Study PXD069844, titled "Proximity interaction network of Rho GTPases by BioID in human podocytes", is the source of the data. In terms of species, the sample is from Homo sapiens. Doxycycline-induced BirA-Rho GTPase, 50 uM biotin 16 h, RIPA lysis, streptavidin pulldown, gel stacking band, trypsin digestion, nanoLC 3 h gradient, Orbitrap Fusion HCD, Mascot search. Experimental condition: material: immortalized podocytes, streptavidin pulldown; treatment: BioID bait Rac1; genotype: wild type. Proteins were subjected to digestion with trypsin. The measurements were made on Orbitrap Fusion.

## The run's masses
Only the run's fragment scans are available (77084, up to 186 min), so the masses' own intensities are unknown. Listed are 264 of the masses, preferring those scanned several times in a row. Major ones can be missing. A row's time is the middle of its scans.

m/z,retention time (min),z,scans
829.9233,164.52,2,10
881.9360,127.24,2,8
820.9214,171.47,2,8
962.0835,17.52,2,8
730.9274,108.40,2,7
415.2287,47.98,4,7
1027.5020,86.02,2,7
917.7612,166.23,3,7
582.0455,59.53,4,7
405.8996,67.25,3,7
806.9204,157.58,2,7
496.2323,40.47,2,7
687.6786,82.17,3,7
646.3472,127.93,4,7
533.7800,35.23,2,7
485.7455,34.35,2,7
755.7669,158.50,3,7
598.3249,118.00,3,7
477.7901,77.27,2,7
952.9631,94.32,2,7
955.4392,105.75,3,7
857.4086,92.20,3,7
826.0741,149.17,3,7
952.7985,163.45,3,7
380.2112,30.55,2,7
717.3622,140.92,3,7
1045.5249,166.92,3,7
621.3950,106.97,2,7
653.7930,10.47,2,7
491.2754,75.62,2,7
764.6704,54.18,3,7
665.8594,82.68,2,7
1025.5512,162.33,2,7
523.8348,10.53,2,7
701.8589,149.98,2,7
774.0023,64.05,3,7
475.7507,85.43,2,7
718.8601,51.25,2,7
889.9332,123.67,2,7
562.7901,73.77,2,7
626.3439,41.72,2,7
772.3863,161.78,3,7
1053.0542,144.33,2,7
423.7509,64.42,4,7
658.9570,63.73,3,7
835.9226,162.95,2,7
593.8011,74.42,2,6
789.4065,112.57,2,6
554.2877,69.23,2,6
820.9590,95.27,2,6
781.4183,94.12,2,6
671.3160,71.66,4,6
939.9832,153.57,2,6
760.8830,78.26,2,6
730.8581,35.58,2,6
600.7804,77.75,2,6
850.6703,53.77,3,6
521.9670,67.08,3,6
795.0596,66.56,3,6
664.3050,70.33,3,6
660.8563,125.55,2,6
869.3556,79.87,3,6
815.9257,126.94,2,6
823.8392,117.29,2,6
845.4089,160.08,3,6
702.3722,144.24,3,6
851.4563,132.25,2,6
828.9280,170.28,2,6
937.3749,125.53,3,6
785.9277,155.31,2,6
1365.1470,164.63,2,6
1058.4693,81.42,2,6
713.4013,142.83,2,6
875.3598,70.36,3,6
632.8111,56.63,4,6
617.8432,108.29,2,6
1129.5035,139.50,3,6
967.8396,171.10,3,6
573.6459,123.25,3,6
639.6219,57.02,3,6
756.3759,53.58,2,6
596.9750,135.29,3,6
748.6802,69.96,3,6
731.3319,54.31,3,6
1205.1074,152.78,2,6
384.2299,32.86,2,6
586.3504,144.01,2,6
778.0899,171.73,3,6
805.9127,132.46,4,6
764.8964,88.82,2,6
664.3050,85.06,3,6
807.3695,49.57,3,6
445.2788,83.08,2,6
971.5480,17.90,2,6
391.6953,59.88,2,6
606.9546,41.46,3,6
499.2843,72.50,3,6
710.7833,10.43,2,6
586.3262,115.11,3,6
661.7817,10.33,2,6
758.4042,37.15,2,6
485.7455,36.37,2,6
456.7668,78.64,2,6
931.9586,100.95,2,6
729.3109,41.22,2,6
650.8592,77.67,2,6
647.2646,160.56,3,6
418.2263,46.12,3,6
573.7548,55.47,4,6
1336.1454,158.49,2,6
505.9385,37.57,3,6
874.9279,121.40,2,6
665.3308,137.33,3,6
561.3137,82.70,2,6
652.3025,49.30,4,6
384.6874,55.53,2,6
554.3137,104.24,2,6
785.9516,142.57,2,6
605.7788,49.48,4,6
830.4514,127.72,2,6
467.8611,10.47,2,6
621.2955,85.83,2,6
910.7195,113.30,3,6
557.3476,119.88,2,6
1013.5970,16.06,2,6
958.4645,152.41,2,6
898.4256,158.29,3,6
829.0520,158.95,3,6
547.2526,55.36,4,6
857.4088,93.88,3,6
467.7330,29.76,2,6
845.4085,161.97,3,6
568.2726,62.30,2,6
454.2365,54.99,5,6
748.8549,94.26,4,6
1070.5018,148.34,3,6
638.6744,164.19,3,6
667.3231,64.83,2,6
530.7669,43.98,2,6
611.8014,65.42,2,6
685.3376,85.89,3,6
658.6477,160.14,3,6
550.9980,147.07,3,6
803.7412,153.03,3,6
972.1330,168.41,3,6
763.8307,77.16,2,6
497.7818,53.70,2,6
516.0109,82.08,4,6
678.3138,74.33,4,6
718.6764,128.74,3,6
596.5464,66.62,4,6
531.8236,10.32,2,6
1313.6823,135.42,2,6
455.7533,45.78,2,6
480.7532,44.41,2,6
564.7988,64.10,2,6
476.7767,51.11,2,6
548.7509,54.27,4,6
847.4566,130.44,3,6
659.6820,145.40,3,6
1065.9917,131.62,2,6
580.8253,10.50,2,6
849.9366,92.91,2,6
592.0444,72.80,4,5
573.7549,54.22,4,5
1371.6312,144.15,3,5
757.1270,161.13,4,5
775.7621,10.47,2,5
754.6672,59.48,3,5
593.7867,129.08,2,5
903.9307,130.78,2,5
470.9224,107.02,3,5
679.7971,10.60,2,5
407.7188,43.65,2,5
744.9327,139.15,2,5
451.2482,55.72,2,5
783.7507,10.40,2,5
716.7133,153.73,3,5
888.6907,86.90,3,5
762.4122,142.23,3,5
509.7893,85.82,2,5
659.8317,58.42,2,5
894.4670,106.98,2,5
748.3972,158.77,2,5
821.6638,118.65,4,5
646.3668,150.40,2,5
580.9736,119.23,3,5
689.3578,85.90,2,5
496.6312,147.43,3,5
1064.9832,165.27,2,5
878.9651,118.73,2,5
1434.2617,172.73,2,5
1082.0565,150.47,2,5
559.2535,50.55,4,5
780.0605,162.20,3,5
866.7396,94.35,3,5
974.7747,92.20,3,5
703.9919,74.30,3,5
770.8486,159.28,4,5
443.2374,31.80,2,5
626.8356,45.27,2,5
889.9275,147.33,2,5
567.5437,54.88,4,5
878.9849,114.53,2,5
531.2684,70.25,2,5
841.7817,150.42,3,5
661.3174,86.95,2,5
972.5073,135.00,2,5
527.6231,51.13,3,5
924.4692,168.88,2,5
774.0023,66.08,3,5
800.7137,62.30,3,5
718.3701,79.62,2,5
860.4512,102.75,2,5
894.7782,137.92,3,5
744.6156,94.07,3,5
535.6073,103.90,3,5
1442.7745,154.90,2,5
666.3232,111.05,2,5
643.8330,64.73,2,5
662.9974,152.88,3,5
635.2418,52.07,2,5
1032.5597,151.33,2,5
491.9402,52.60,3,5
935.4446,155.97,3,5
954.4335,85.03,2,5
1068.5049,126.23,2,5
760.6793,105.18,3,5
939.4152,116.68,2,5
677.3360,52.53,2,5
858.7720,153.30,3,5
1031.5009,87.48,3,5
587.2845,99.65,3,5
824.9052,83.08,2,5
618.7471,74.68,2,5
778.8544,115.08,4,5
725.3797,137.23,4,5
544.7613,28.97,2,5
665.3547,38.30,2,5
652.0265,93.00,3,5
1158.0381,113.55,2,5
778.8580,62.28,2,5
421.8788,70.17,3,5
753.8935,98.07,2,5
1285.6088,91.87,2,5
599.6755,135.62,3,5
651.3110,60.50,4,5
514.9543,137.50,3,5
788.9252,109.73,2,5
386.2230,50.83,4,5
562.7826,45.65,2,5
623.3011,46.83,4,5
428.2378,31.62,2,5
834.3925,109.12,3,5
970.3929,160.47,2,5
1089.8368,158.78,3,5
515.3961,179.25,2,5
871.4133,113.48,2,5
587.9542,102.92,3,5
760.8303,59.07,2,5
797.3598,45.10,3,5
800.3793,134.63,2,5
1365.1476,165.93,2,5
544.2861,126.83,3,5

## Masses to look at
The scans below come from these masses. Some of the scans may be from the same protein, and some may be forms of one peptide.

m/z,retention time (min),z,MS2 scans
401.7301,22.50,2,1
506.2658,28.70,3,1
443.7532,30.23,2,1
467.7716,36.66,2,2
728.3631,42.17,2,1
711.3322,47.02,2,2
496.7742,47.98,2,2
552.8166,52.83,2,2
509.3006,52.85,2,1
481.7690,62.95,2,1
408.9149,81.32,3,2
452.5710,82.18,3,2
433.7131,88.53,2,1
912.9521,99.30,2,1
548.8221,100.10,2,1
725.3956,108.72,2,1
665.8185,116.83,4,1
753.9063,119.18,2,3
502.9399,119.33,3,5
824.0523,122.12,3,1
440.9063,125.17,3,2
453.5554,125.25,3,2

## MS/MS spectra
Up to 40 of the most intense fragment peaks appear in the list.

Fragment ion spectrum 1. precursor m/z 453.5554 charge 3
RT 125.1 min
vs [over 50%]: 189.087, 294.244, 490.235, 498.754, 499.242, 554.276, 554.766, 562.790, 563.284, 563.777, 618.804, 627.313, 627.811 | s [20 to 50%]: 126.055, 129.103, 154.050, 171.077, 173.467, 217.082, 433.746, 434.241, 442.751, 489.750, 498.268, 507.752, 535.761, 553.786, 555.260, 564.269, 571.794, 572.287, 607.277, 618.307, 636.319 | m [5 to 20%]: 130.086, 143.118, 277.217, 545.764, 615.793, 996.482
Leading candidate: no reliable match

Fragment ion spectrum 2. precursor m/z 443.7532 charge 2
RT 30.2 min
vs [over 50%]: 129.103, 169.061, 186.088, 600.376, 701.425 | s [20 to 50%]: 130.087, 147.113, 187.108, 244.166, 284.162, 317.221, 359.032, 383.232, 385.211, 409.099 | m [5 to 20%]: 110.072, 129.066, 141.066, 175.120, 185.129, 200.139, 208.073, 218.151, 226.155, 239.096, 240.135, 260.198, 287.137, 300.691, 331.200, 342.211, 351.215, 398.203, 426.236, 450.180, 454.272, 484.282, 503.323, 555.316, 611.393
Leading candidate: GQTPK[Carboxymethyl]VAK
Conf.: 75%
Source protein: Ubiquitin-like FUBI-ribosomal protein eS30 fusion protein (FAU, P62861), if the peptide is right
Assigned peaks: y1-H2O (129.103); y1-NH3 (130.087); y1 (147.113); b2-NH3 (169.061); b2 (186.088); y2-H2O (200.139); y2 (218.151); internal PK[Carboxymethyl] (284.162); b3 (287.137); y5^2 (300.691); y3 (317.221); y6-H2O^2 (342.211); y6^2 (351.215); internal PK[Carboxymethyl]V (383.232); internal TPK[Carboxymethyl] (385.211); internal PK[Carboxymethyl]VA (454.272); internal TPK[Carboxymethyl]V (484.282); y4 (503.323); y5 (600.376); y6 (701.425)

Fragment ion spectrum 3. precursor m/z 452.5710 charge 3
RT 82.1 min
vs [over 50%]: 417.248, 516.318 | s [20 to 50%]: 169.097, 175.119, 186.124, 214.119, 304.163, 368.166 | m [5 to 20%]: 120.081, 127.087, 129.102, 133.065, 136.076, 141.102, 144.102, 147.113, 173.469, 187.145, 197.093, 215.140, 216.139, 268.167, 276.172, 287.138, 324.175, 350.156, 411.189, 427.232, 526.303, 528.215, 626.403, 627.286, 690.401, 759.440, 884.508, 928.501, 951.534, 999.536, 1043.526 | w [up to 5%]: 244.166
Leading candidate: unassigned

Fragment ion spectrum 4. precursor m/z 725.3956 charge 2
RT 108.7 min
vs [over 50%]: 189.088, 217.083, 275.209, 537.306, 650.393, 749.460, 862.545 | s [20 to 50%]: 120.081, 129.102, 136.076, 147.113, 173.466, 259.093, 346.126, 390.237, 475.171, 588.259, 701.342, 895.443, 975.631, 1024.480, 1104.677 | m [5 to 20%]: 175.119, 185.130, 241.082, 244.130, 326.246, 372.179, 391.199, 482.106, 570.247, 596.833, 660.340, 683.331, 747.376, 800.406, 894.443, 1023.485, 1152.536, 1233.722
Leading candidate: SEEELLVIFN[Deamidated]KK
Conf.: 99%
Source protein: Cell growth-regulating nucleolar protein (LYAR, Q9NX58)
Assigned peaks: imm(F) (120.081); y1-H2O (129.102); y1 (147.113); a2 (189.088); b2 (217.083); internal EE-H2O (241.082); internal N[Deamidated]K (244.130); internal EE (259.093); y2 (275.209); internal LLV (326.246); b3 (346.126); internal EEL (372.179); y3 (390.237); internal FN[Deamidated]K (391.199); b4 (475.171); y4 (537.306); b5-H2O (570.247); b5 (588.259); y5 (650.393); b6-H2O (683.331); b6 (701.342); y6 (749.460); b7 (800.406); y7 (862.545); y8 (975.631); y9 (1104.677); y10 (1233.722)

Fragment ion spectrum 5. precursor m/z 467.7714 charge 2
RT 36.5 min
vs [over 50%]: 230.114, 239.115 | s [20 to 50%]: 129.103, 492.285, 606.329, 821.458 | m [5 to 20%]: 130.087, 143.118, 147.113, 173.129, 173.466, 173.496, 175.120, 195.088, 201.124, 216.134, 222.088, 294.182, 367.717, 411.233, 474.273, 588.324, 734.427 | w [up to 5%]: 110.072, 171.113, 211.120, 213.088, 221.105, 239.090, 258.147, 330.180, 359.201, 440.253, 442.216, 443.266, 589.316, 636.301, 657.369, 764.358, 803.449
Leading candidate: ISKNPTFK
Conf.: 99%
Source protein: Cell growth-regulating nucleolar protein (LYAR, Q9NX58)
Assigned peaks: y1-H2O (129.103); y1-NH3 (130.087); y1 (147.113); a2 (173.129); b2 (201.124); internal SK (216.134); y2 (294.182); internal SKN (330.180); y6-NH3^2 (359.201); y6^2 (367.717); y7^2 (411.233); b4 (443.266); y4-H2O (474.273); y4 (492.285); y5-H2O (588.324); y5 (606.329); y6 (734.427); y7-H2O (803.449); y7 (821.458)

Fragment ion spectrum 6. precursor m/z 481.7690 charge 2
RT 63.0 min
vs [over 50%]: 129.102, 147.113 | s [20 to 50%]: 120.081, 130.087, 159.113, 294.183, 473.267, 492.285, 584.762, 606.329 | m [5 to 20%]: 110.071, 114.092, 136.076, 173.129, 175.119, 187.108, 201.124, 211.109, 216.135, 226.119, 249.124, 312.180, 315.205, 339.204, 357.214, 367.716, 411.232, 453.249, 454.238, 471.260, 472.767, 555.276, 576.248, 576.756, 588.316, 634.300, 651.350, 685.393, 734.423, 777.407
Relative to scan 5, the neutral mass is about 28.00 Da heavier. Recurring here: scan 5's y1, y2, y4, y5, y6, y6^2 and y7^2. Shifted by that mass: that scan's b4 to 471.260.
Leading candidate: [Formyl]-ISKNPTFK
Conf.: 90%
Source protein: Cell growth-regulating nucleolar protein (LYAR, Q9NX58)
Assigned peaks: a1 (114.092); imm(F) (120.081); y1-H2O (129.102); y1-NH3 (130.087); y1 (147.113); a2 (201.124); b2-H2O (211.109); internal SK (216.135); internal TF (249.124); y2 (294.183); b3-H2O (339.204); b3 (357.214); y6^2 (367.716); y7^2 (411.232); b4-H2O (453.249); b4 (471.260); precursor-H2O^2 (472.767); y4 (492.285); y5-H2O (588.316); y5 (606.329); b6-H2O (651.350); y6 (734.423)

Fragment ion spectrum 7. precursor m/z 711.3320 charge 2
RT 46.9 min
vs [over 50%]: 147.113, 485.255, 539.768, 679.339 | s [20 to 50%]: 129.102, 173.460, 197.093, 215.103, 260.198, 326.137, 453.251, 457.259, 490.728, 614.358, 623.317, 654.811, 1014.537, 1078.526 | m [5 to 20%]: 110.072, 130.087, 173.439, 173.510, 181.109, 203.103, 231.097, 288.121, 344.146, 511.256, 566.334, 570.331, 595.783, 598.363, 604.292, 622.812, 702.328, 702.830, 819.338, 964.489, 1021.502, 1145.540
Leading candidate: [Acetyl]-ATEGGGKEM[Oxidation]NEIK
Conf.: 99%
Source protein: WD repeat-containing protein 20 (WDR20, Q8TBZ3)
Assigned peaks: y1-H2O (129.102); y1-NH3 (130.087); y1 (147.113); b2-H2O (197.093); internal TE-CO (203.103); b2 (215.103); internal TE (231.097); y2 (260.198); internal TEG (288.121); b3-H2O (326.137); b3 (344.146); y9^2 (511.256); y10^2 (539.768); y11-NH3^2 (595.783); y11^2 (604.292); y12-CH4SO^2 (622.812); y12-CH4SO^2+i (623.317); y12^2 (654.811); precursor-CH4SO^2 (679.339); precursor-H2O^2 (702.328); precursor-NH3^2 (702.830); y8 (964.489); y9 (1021.502); y10 (1078.526)

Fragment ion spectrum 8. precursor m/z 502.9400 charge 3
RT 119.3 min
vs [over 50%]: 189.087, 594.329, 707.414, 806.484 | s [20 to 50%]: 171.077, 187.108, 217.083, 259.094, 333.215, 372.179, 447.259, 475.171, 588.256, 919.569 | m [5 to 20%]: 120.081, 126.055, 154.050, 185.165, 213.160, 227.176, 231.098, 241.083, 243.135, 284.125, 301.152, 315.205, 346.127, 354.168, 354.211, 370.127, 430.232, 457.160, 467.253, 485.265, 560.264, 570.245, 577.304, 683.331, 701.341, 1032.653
Relative to scan 4, this peptide measures about 57.02 Da heavier. Recurring here: that scan's b2, b3, b4, b5 and b6. Shifted by that mass: that scan's y3 to 447.259, y4 to 594.329, y5 to 707.414, y6 to 806.484, y7 to 919.569.
Leading candidate: SEEELLVIFNKK[Carboxymethyl]
Conf.: 50%
Runners-up: SEEELLVIFNK[Carboxymethyl]K, 25%
The peaks do not settle the modification site.
Source protein: Cell growth-regulating nucleolar protein (LYAR, Q9NX58), if the peptide is right
Assigned peaks (best match): imm(F) (120.081); internal LV-CO (185.165); y1-H2O (187.108); a2 (189.087); internal LV (213.160); b2 (217.083); internal LL (227.176); internal EE-CO (231.098); internal EE-H2O (241.083); internal EL (243.135); internal EE (259.094); y2-H2O (315.205); y2 (333.215); b3 (346.127); internal EEL-H2O (354.168); y5^2 (354.211); internal EEL (372.179); y3-NH3 (430.232); y3 (447.259); b4-H2O (457.160); b4 (475.171); internal EELL (485.265); a5 (560.264); b5-H2O (570.245); y4-NH3 (577.304); b5 (588.256); y4 (594.329); b6-H2O (683.331); b6 (701.341); y5 (707.414); y6 (806.484); y7 (919.569); y8 (1032.653)

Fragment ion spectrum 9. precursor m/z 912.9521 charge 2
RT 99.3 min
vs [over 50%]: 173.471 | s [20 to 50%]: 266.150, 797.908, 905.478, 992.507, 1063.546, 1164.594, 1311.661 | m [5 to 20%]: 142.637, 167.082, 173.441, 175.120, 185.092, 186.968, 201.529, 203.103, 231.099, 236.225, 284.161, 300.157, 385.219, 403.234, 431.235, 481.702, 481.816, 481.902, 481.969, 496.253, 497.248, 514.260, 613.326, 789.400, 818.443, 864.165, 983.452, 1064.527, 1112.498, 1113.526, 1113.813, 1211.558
Leading candidate: TEPSVFTASSSNSELIR
Conf.: 99%
Source protein: Deubiquitinating protein VCPIP1 (VCPIP1, Q96JH7)
Assigned peaks: internal PS-H2O (167.082); y1 (175.120); internal PS (185.092); a2 (203.103); b2 (231.099); internal PSV-H2O (266.150); internal PSV (284.161); a3 (300.157); internal PSVF (431.235); b5 (514.260); y15-NH3^2 (789.400); y15^2 (797.908); y7 (818.443); y8 (905.478); y9 (992.507); y10 (1063.546); y11 (1164.594); y12 (1311.661)

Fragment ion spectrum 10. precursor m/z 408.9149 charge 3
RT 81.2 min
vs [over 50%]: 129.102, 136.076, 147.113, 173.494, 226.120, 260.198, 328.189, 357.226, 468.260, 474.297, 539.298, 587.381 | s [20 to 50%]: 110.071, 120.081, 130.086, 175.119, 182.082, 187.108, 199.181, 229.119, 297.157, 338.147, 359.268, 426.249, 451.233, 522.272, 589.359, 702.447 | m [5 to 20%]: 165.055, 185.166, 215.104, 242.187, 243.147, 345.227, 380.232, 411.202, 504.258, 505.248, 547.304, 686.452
Leading candidate: KNPQAVLDVLK
Conf.: 99%
Source protein: Serine/threonine-protein kinase PAK 2 (PAK2, Q13177) (or a close relative)
Assigned peaks: y1-H2O (129.102); y1-NH3 (130.086); y1 (147.113); internal DV-CO (187.108); internal DV (215.104); b2-NH3 (226.120); internal LD (229.119); y2-H2O (242.187); b2 (243.147); y2 (260.198); internal PQA (297.157); internal VLD (328.189); y3 (359.268); internal NPQA (411.202); b4-NH3 (451.233); b4 (468.260); y4 (474.297); b5-NH3 (522.272); b5 (539.298); y5 (587.381); y6 (686.452)

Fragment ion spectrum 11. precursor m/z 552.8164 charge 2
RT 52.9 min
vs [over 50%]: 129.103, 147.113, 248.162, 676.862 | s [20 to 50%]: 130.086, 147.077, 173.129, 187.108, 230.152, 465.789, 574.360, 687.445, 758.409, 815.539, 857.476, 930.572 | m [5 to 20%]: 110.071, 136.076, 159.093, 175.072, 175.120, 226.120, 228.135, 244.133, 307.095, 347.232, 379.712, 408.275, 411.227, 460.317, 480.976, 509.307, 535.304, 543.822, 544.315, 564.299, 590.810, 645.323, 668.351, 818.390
Leading candidate: SSDKLNLVTK
Conf.: 99%
Source protein: WD repeat-containing protein 20 (WDR20, Q8TBZ3)
Assigned peaks: y1-H2O (129.103); y1-NH3 (130.086); a2 (147.077); y1 (147.113); b2 (175.072); internal LN (228.135); y2-H2O (230.152); internal DK (244.133); y2 (248.162); y3 (347.232); b7^2 (379.712); y7^2 (408.275); y4 (460.317); y8^2 (465.789); y9^2 (509.307); precursor-H2O^2 (543.822); precursor-NH3^2 (544.315); y5 (574.360); b6 (645.323); y6 (687.445); b7 (758.409); y7 (815.539); b8 (857.476); y8 (930.572)

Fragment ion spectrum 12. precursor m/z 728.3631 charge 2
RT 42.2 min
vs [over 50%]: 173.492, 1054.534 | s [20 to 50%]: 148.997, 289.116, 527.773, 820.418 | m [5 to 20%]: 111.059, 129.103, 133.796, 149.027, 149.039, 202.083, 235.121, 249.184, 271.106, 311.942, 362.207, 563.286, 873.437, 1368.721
Leading candidate: SNSLPHSAVSNAGSK
Conf.: 90%
Source protein: WD repeat-containing protein 20 (WDR20, Q8TBZ3)
Assigned peaks: y1-H2O (129.103); b2 (202.083); internal PH (235.121); b3-H2O (271.106); b3 (289.116); y4 (362.207); y11^2 (527.773); y6 (563.286); y9 (820.418); y11 (1054.534); y14 (1368.721)

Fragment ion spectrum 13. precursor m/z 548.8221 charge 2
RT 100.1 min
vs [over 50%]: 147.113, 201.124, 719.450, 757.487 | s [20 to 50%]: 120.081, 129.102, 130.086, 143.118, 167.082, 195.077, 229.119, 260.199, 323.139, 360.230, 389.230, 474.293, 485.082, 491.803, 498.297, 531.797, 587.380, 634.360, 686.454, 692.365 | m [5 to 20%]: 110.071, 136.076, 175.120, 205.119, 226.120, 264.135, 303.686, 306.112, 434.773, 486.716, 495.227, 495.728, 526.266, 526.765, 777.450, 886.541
Relative to scan 10, this peptide measures about 128.09 Da lighter. Shared peaks include scan 10's y1, y2, y4, y5 and y6.
Leading candidate: NPQAVLDVLK
Conf.: 99%
Source protein: Serine/threonine-protein kinase PAK 2 (PAK2, Q13177) (or a close relative)
Assigned peaks: y1-H2O (129.102); y1-NH3 (130.086); y1 (147.113); b2-NH3 (195.077); y2 (260.199); b3-NH3 (323.139); y4 (474.293); y9^2 (491.803); y5 (587.380); y6 (686.454); y7 (757.487)

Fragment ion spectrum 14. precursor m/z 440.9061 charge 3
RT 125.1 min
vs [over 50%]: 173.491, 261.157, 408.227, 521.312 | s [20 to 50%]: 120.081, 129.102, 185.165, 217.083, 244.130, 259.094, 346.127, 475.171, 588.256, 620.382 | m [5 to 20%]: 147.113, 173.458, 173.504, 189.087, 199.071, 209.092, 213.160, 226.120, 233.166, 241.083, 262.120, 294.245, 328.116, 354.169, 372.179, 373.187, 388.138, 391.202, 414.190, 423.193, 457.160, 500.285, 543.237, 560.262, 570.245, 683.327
Relative to scan 4, the neutral mass is about 129.08 Da lighter. The peaks in common include that scan's b2, b3, b4, b5 and y1. Shifted by that mass: that scan's y3 to 261.157 (y2 here), y4 to 408.227 (y3 here), y5 to 521.312 (y4 here), y6 to 620.382 (y5 here).
Leading candidate: SEEELLVIFNK
Conf.: 99%
Source protein: Cell growth-regulating nucleolar protein (LYAR, Q9NX58)
Assigned peaks: imm(F) (120.081); y1-H2O (129.102); y1 (147.113); internal LV-CO (185.165); a2 (189.087); b2-H2O (199.071); internal LV (213.160); b2 (217.083); internal EE-H2O (241.083); y2-NH3 (244.130); internal EE (259.094); y2 (261.157); internal FN (262.120); b3-H2O (328.116); b3 (346.127); internal EEL-H2O (354.169); internal EEL (372.179); internal EEE (388.138); y3-NH3 (391.202); y3 (408.227); b4-H2O (457.160); b4 (475.171); y4 (521.312); a5 (560.262); b5-H2O (570.245); b5 (588.256); y5 (620.382); b6-H2O (683.327)

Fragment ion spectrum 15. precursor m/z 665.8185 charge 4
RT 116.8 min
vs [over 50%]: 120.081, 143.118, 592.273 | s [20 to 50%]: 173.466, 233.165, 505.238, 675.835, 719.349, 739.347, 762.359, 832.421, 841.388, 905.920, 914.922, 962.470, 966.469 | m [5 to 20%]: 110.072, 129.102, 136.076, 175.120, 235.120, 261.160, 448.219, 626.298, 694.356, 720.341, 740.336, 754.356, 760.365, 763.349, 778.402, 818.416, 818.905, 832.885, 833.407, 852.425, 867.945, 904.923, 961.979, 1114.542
Leading candidate: GLDPHQALFGTSGEHFNLFSGGSER
Conf.: 90%
Source protein: G patch domain-containing protein 1 (GPATCH1, Q9BRR8)
Assigned peaks: imm(H) (110.072); imm(F) (120.081); a2 (143.118); y1 (175.120); internal LF-CO (233.165); internal PH (235.120); internal LF (261.160); y4 (448.219); y5 (505.238); y6 (592.273); b7 (719.349); y7 (739.347); y14^2 (762.359); y16-NH3^2 (832.885); y16^2 (841.388); y8 (852.425); b17^2 (904.923); y17-H2O^2 (905.920); y17^2 (914.922); b9-NH3 (962.470); y9 (966.469)

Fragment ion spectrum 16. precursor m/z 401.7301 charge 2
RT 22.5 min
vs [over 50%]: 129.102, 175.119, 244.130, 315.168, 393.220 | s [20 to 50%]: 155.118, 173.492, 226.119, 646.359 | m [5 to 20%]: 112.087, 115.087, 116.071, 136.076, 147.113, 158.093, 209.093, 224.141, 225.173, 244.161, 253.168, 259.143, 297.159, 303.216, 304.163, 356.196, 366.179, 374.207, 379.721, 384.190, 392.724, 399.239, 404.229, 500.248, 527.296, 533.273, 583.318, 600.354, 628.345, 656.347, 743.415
Leading candidate: RIEGATR
Conf.: 98%
Source protein: CXXC-type zinc finger protein 1 (CXXC1, Q9P0U4)
Assigned peaks: imm(R-NH3) (112.087); y1-NH3 (158.093); y1 (175.119); b2-NH3 (253.168); y2-NH3 (259.143); y6-NH3^2 (315.168); precursor-H2O^2 (392.724); precursor-NH3^2 (393.220); b3 (399.239); y4 (404.229); b5 (527.296); y5 (533.273); a6 (600.354); b6 (628.345); y6 (646.359)

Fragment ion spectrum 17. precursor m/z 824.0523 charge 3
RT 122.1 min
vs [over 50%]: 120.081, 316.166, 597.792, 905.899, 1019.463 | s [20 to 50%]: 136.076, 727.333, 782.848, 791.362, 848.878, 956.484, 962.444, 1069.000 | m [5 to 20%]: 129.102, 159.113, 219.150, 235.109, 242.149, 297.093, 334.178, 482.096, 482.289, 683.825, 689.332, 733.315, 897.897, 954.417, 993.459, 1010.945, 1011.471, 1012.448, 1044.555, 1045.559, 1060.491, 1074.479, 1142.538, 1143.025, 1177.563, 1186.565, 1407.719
Leading candidate: VSFVNLNDQSGN[Deamidated]GDRLC[Carboxymethyl]FNVGR
Conf.: 90%
Source protein: WD repeat-containing protein 20 (WDR20, Q8TBZ3)
Assigned peaks: imm(F) (120.081); a2 (159.113); internal SF (235.109); b3-H2O (316.166); b3 (334.178); y10^2 (597.792); y12^2 (683.825); y13^2 (727.333); y14-NH3^2 (782.848); y14^2 (791.362); y15^2 (848.878); y16^2 (905.899); y17^2 (962.444); y18-NH3^2 (1010.945); y18^2 (1019.463); y19-NH3^2 (1060.491); y19^2 (1069.000); y20^2 (1142.538); y10-NH3 (1177.563)

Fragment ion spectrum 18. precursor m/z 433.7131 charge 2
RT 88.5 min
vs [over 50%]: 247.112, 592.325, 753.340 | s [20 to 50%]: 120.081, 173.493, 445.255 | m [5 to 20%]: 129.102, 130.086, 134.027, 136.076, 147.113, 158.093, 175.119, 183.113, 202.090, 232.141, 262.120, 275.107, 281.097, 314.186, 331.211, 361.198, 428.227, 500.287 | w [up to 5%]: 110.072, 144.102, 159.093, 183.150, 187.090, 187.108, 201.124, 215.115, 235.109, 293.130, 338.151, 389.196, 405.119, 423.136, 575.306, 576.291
Leading candidate: LC[Carboxymethyl]FNVGR
Conf.: 99%
Source protein: WD repeat-containing protein 20 (WDR20, Q8TBZ3)
Assigned peaks: imm(F) (120.081); y1-NH3 (158.093); y1 (175.119); y2-NH3 (215.115); y2 (232.141); a2 (247.112); internal FN (262.120); b2 (275.107); y3-NH3 (314.186); y3 (331.211); internal C[Carboxymethyl]FN (423.136); y4-NH3 (428.227); y4 (445.255); y5 (592.325); y6 (753.340)

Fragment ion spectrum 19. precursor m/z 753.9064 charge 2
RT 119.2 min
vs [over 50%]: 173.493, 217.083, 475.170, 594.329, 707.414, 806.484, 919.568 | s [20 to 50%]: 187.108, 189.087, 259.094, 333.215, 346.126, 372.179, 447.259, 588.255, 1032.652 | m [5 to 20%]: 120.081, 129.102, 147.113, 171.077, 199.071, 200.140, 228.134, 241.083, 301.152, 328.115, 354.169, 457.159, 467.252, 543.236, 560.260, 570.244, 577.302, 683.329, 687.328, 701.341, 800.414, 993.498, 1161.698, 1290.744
Compared with scan 4, the neutral mass is about 57.02 Da heavier. Shared peaks include that scan's b2, b3, b4, b5, b6, b7 and y1. Moved by the same mass: that scan's y3 to 447.259, y4 to 594.329, y5 to 707.414, y6 to 806.484, y7 to 919.568.
Leading candidate: SEEELLVIFNK[Carboxymethyl]K
Conf.: 75%
Source protein: Cell growth-regulating nucleolar protein (LYAR, Q9NX58), if the peptide is right
Assigned peaks: imm(F) (120.081); y1-H2O (129.102); y1 (147.113); a2 (189.087); b2-H2O (199.071); b2 (217.083); internal EE-H2O (241.083); internal EE (259.094); internal NK[Carboxymethyl] (301.152); b3-H2O (328.115); y2 (333.215); b3 (346.126); internal EEL-H2O (354.169); internal EEL (372.179); y3 (447.259); b4-H2O (457.159); b4 (475.170); a5 (560.260); b5-H2O (570.244); y4-NH3 (577.302); b5 (588.255); y4 (594.329); b6-H2O (683.329); b6 (701.341); y5 (707.414); b7 (800.414); y6 (806.484); y7 (919.568); y8 (1032.652); y9 (1161.698); y10 (1290.744)

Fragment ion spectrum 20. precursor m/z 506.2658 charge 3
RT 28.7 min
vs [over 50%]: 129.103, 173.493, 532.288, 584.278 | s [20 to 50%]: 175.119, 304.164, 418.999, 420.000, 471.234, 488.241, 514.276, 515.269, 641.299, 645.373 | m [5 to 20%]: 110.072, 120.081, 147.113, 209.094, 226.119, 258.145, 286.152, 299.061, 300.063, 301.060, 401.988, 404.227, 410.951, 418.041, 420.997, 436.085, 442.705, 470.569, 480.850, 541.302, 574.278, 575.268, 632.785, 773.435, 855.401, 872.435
Leading candidate: KASQQSNQIQTQR
Conf.: 90%
Source protein: CTD small phosphatase-like protein 2 (CTDSPL2, Q05D32)
Assigned peaks: y1 (175.119); y2-NH3 (286.152); y3 (404.227); y4-H2O (514.276); y4-NH3 (515.269); y4 (532.288); y5 (645.373); y6 (773.435); b8-NH3 (855.401); b8 (872.435)

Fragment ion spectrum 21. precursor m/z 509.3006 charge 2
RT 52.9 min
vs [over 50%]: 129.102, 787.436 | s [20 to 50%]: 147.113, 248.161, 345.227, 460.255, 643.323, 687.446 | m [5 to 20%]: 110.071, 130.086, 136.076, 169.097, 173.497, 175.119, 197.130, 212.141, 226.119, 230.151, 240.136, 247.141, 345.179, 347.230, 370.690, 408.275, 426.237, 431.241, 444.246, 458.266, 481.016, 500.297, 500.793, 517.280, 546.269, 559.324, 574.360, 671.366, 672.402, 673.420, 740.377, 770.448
Against scan 11, this peptide measures about 87.03 Da lighter. Shared peaks include scan 11's y1, y2, y3, y5, y6 and y7^2. Moved by the same mass: scan 11's b7 to 671.366 (b6 here), b8 to 770.448 (b7 here).
Leading candidate: SDKLNLVTK
Conf.: 99%
Source protein: WD repeat-containing protein 20 (WDR20, Q8TBZ3)
Assigned peaks: y1-H2O (129.102); y1-NH3 (130.086); y1 (147.113); y2-H2O (230.151); y2 (248.161); y3 (347.230); y7^2 (408.275); b4-H2O (426.237); b4 (444.246); precursor-H2O^2 (500.297); precursor-NH3^2 (500.793); y5 (574.360); b6 (671.366); y6 (687.446); b7 (770.448)

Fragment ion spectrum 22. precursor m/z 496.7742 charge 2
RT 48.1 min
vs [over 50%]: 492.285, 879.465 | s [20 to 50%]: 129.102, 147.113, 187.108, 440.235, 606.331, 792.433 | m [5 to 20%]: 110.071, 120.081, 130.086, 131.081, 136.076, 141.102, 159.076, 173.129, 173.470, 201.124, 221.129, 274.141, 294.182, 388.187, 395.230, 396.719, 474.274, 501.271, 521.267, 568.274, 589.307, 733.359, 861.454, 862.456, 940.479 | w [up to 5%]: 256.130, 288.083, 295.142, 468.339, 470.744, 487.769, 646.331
Compared with scan 5, this peptide measures about 58.01 Da heavier. Shared peaks include that scan's b2, y1, y2, y4 and y5. Moved by the same mass, divided by the ion's charge: scan 5's b4 to 501.271, y6 to 792.433, y6^2 to 396.719, y7 to 879.465, y7^2 to 440.235.
Leading candidate: ISK[Carboxymethyl]NPTFK
Conf.: 75%
Source protein: Cell growth-regulating nucleolar protein (LYAR, Q9NX58), if the peptide is right
Assigned peaks: imm(F) (120.081); y1-H2O (129.102); y1-NH3 (130.086); y1 (147.113); a2 (173.129); b2 (201.124); internal SK[Carboxymethyl]-H2O (256.130); internal SK[Carboxymethyl] (274.141); y2 (294.182); internal SK[Carboxymethyl]N (388.187); y3 (395.230); y6^2 (396.719); y7^2 (440.235); y4-H2O (474.274); precursor-H2O^2 (487.769); y4 (492.285); b4 (501.271); y5-NH3 (589.307); y5 (606.331); y6 (792.433); y7-H2O (861.454); y7 (879.465)

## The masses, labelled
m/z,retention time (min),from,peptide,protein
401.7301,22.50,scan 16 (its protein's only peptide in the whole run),RIEGATR,CXXC1 (rests on one peptide)
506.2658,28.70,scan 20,KASQQSNQIQTQR,CTDSPL2
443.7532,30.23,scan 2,GQTPK[Carboxymethyl]VAK (uncertain),"FAU, if the peptide is right"
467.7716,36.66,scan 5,ISKNPTFK,LYAR
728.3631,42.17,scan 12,SNSLPHSAVSNAGSK,WDR20
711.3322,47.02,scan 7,[Acetyl]-ATEGGGKEM[Oxidation]NEIK,WDR20
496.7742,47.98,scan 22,ISK[Carboxymethyl]NPTFK (uncertain),"LYAR, if the peptide is right"
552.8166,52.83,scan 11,SSDKLNLVTK,WDR20
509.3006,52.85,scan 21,SDKLNLVTK,WDR20
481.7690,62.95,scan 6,[Formyl]-ISKNPTFK,LYAR
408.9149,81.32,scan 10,KNPQAVLDVLK,PAK2 (or a close relative)
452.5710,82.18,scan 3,unknown,-
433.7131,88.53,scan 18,LC[Carboxymethyl]FNVGR,WDR20
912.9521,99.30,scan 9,TEPSVFTASSSNSELIR,VCPIP1
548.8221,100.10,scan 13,NPQAVLDVLK,PAK2 (or a close relative)
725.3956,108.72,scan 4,SEEELLVIFN[Deamidated]KK,LYAR
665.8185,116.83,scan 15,GLDPHQALFGTSGEHFNLFSGGSER,GPATCH1
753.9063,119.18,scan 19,SEEELLVIFNK[Carboxymethyl]K (uncertain),"LYAR, if the peptide is right"
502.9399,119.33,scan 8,SEEELLVIFNKK[Carboxymethyl] (uncertain),"LYAR, if the peptide is right"
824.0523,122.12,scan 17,VSFVNLNDQSGN[Deamidated]GDRLC[Carboxymethyl]FNVGR,WDR20
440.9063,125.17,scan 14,SEEELLVIFNK,LYAR
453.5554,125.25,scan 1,unknown,-

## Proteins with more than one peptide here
- Scans 4, 5, 6 and 14: 3 peptides of Cell growth-regulating nucleolar protein (LYAR, Q9NX58). These scans cover residues 350-369 of its 379 residues. Scans 8, 19 and 22 may belong here too.
- Scans 7, 11, 12, 17, 18 and 21: 6 peptides of WD repeat-containing protein 20 (WDR20, Q8TBZ3). These scans cover residues 2-14, 50-71, 432-446 and 491-500 of its 569 residues.
- Scans 10 and 13: 2 peptides of Serine/threonine-protein kinase PAK 2 (PAK2, Q13177). These scans cover residues 118-128 of its 524 residues. Each could also come from a close relative.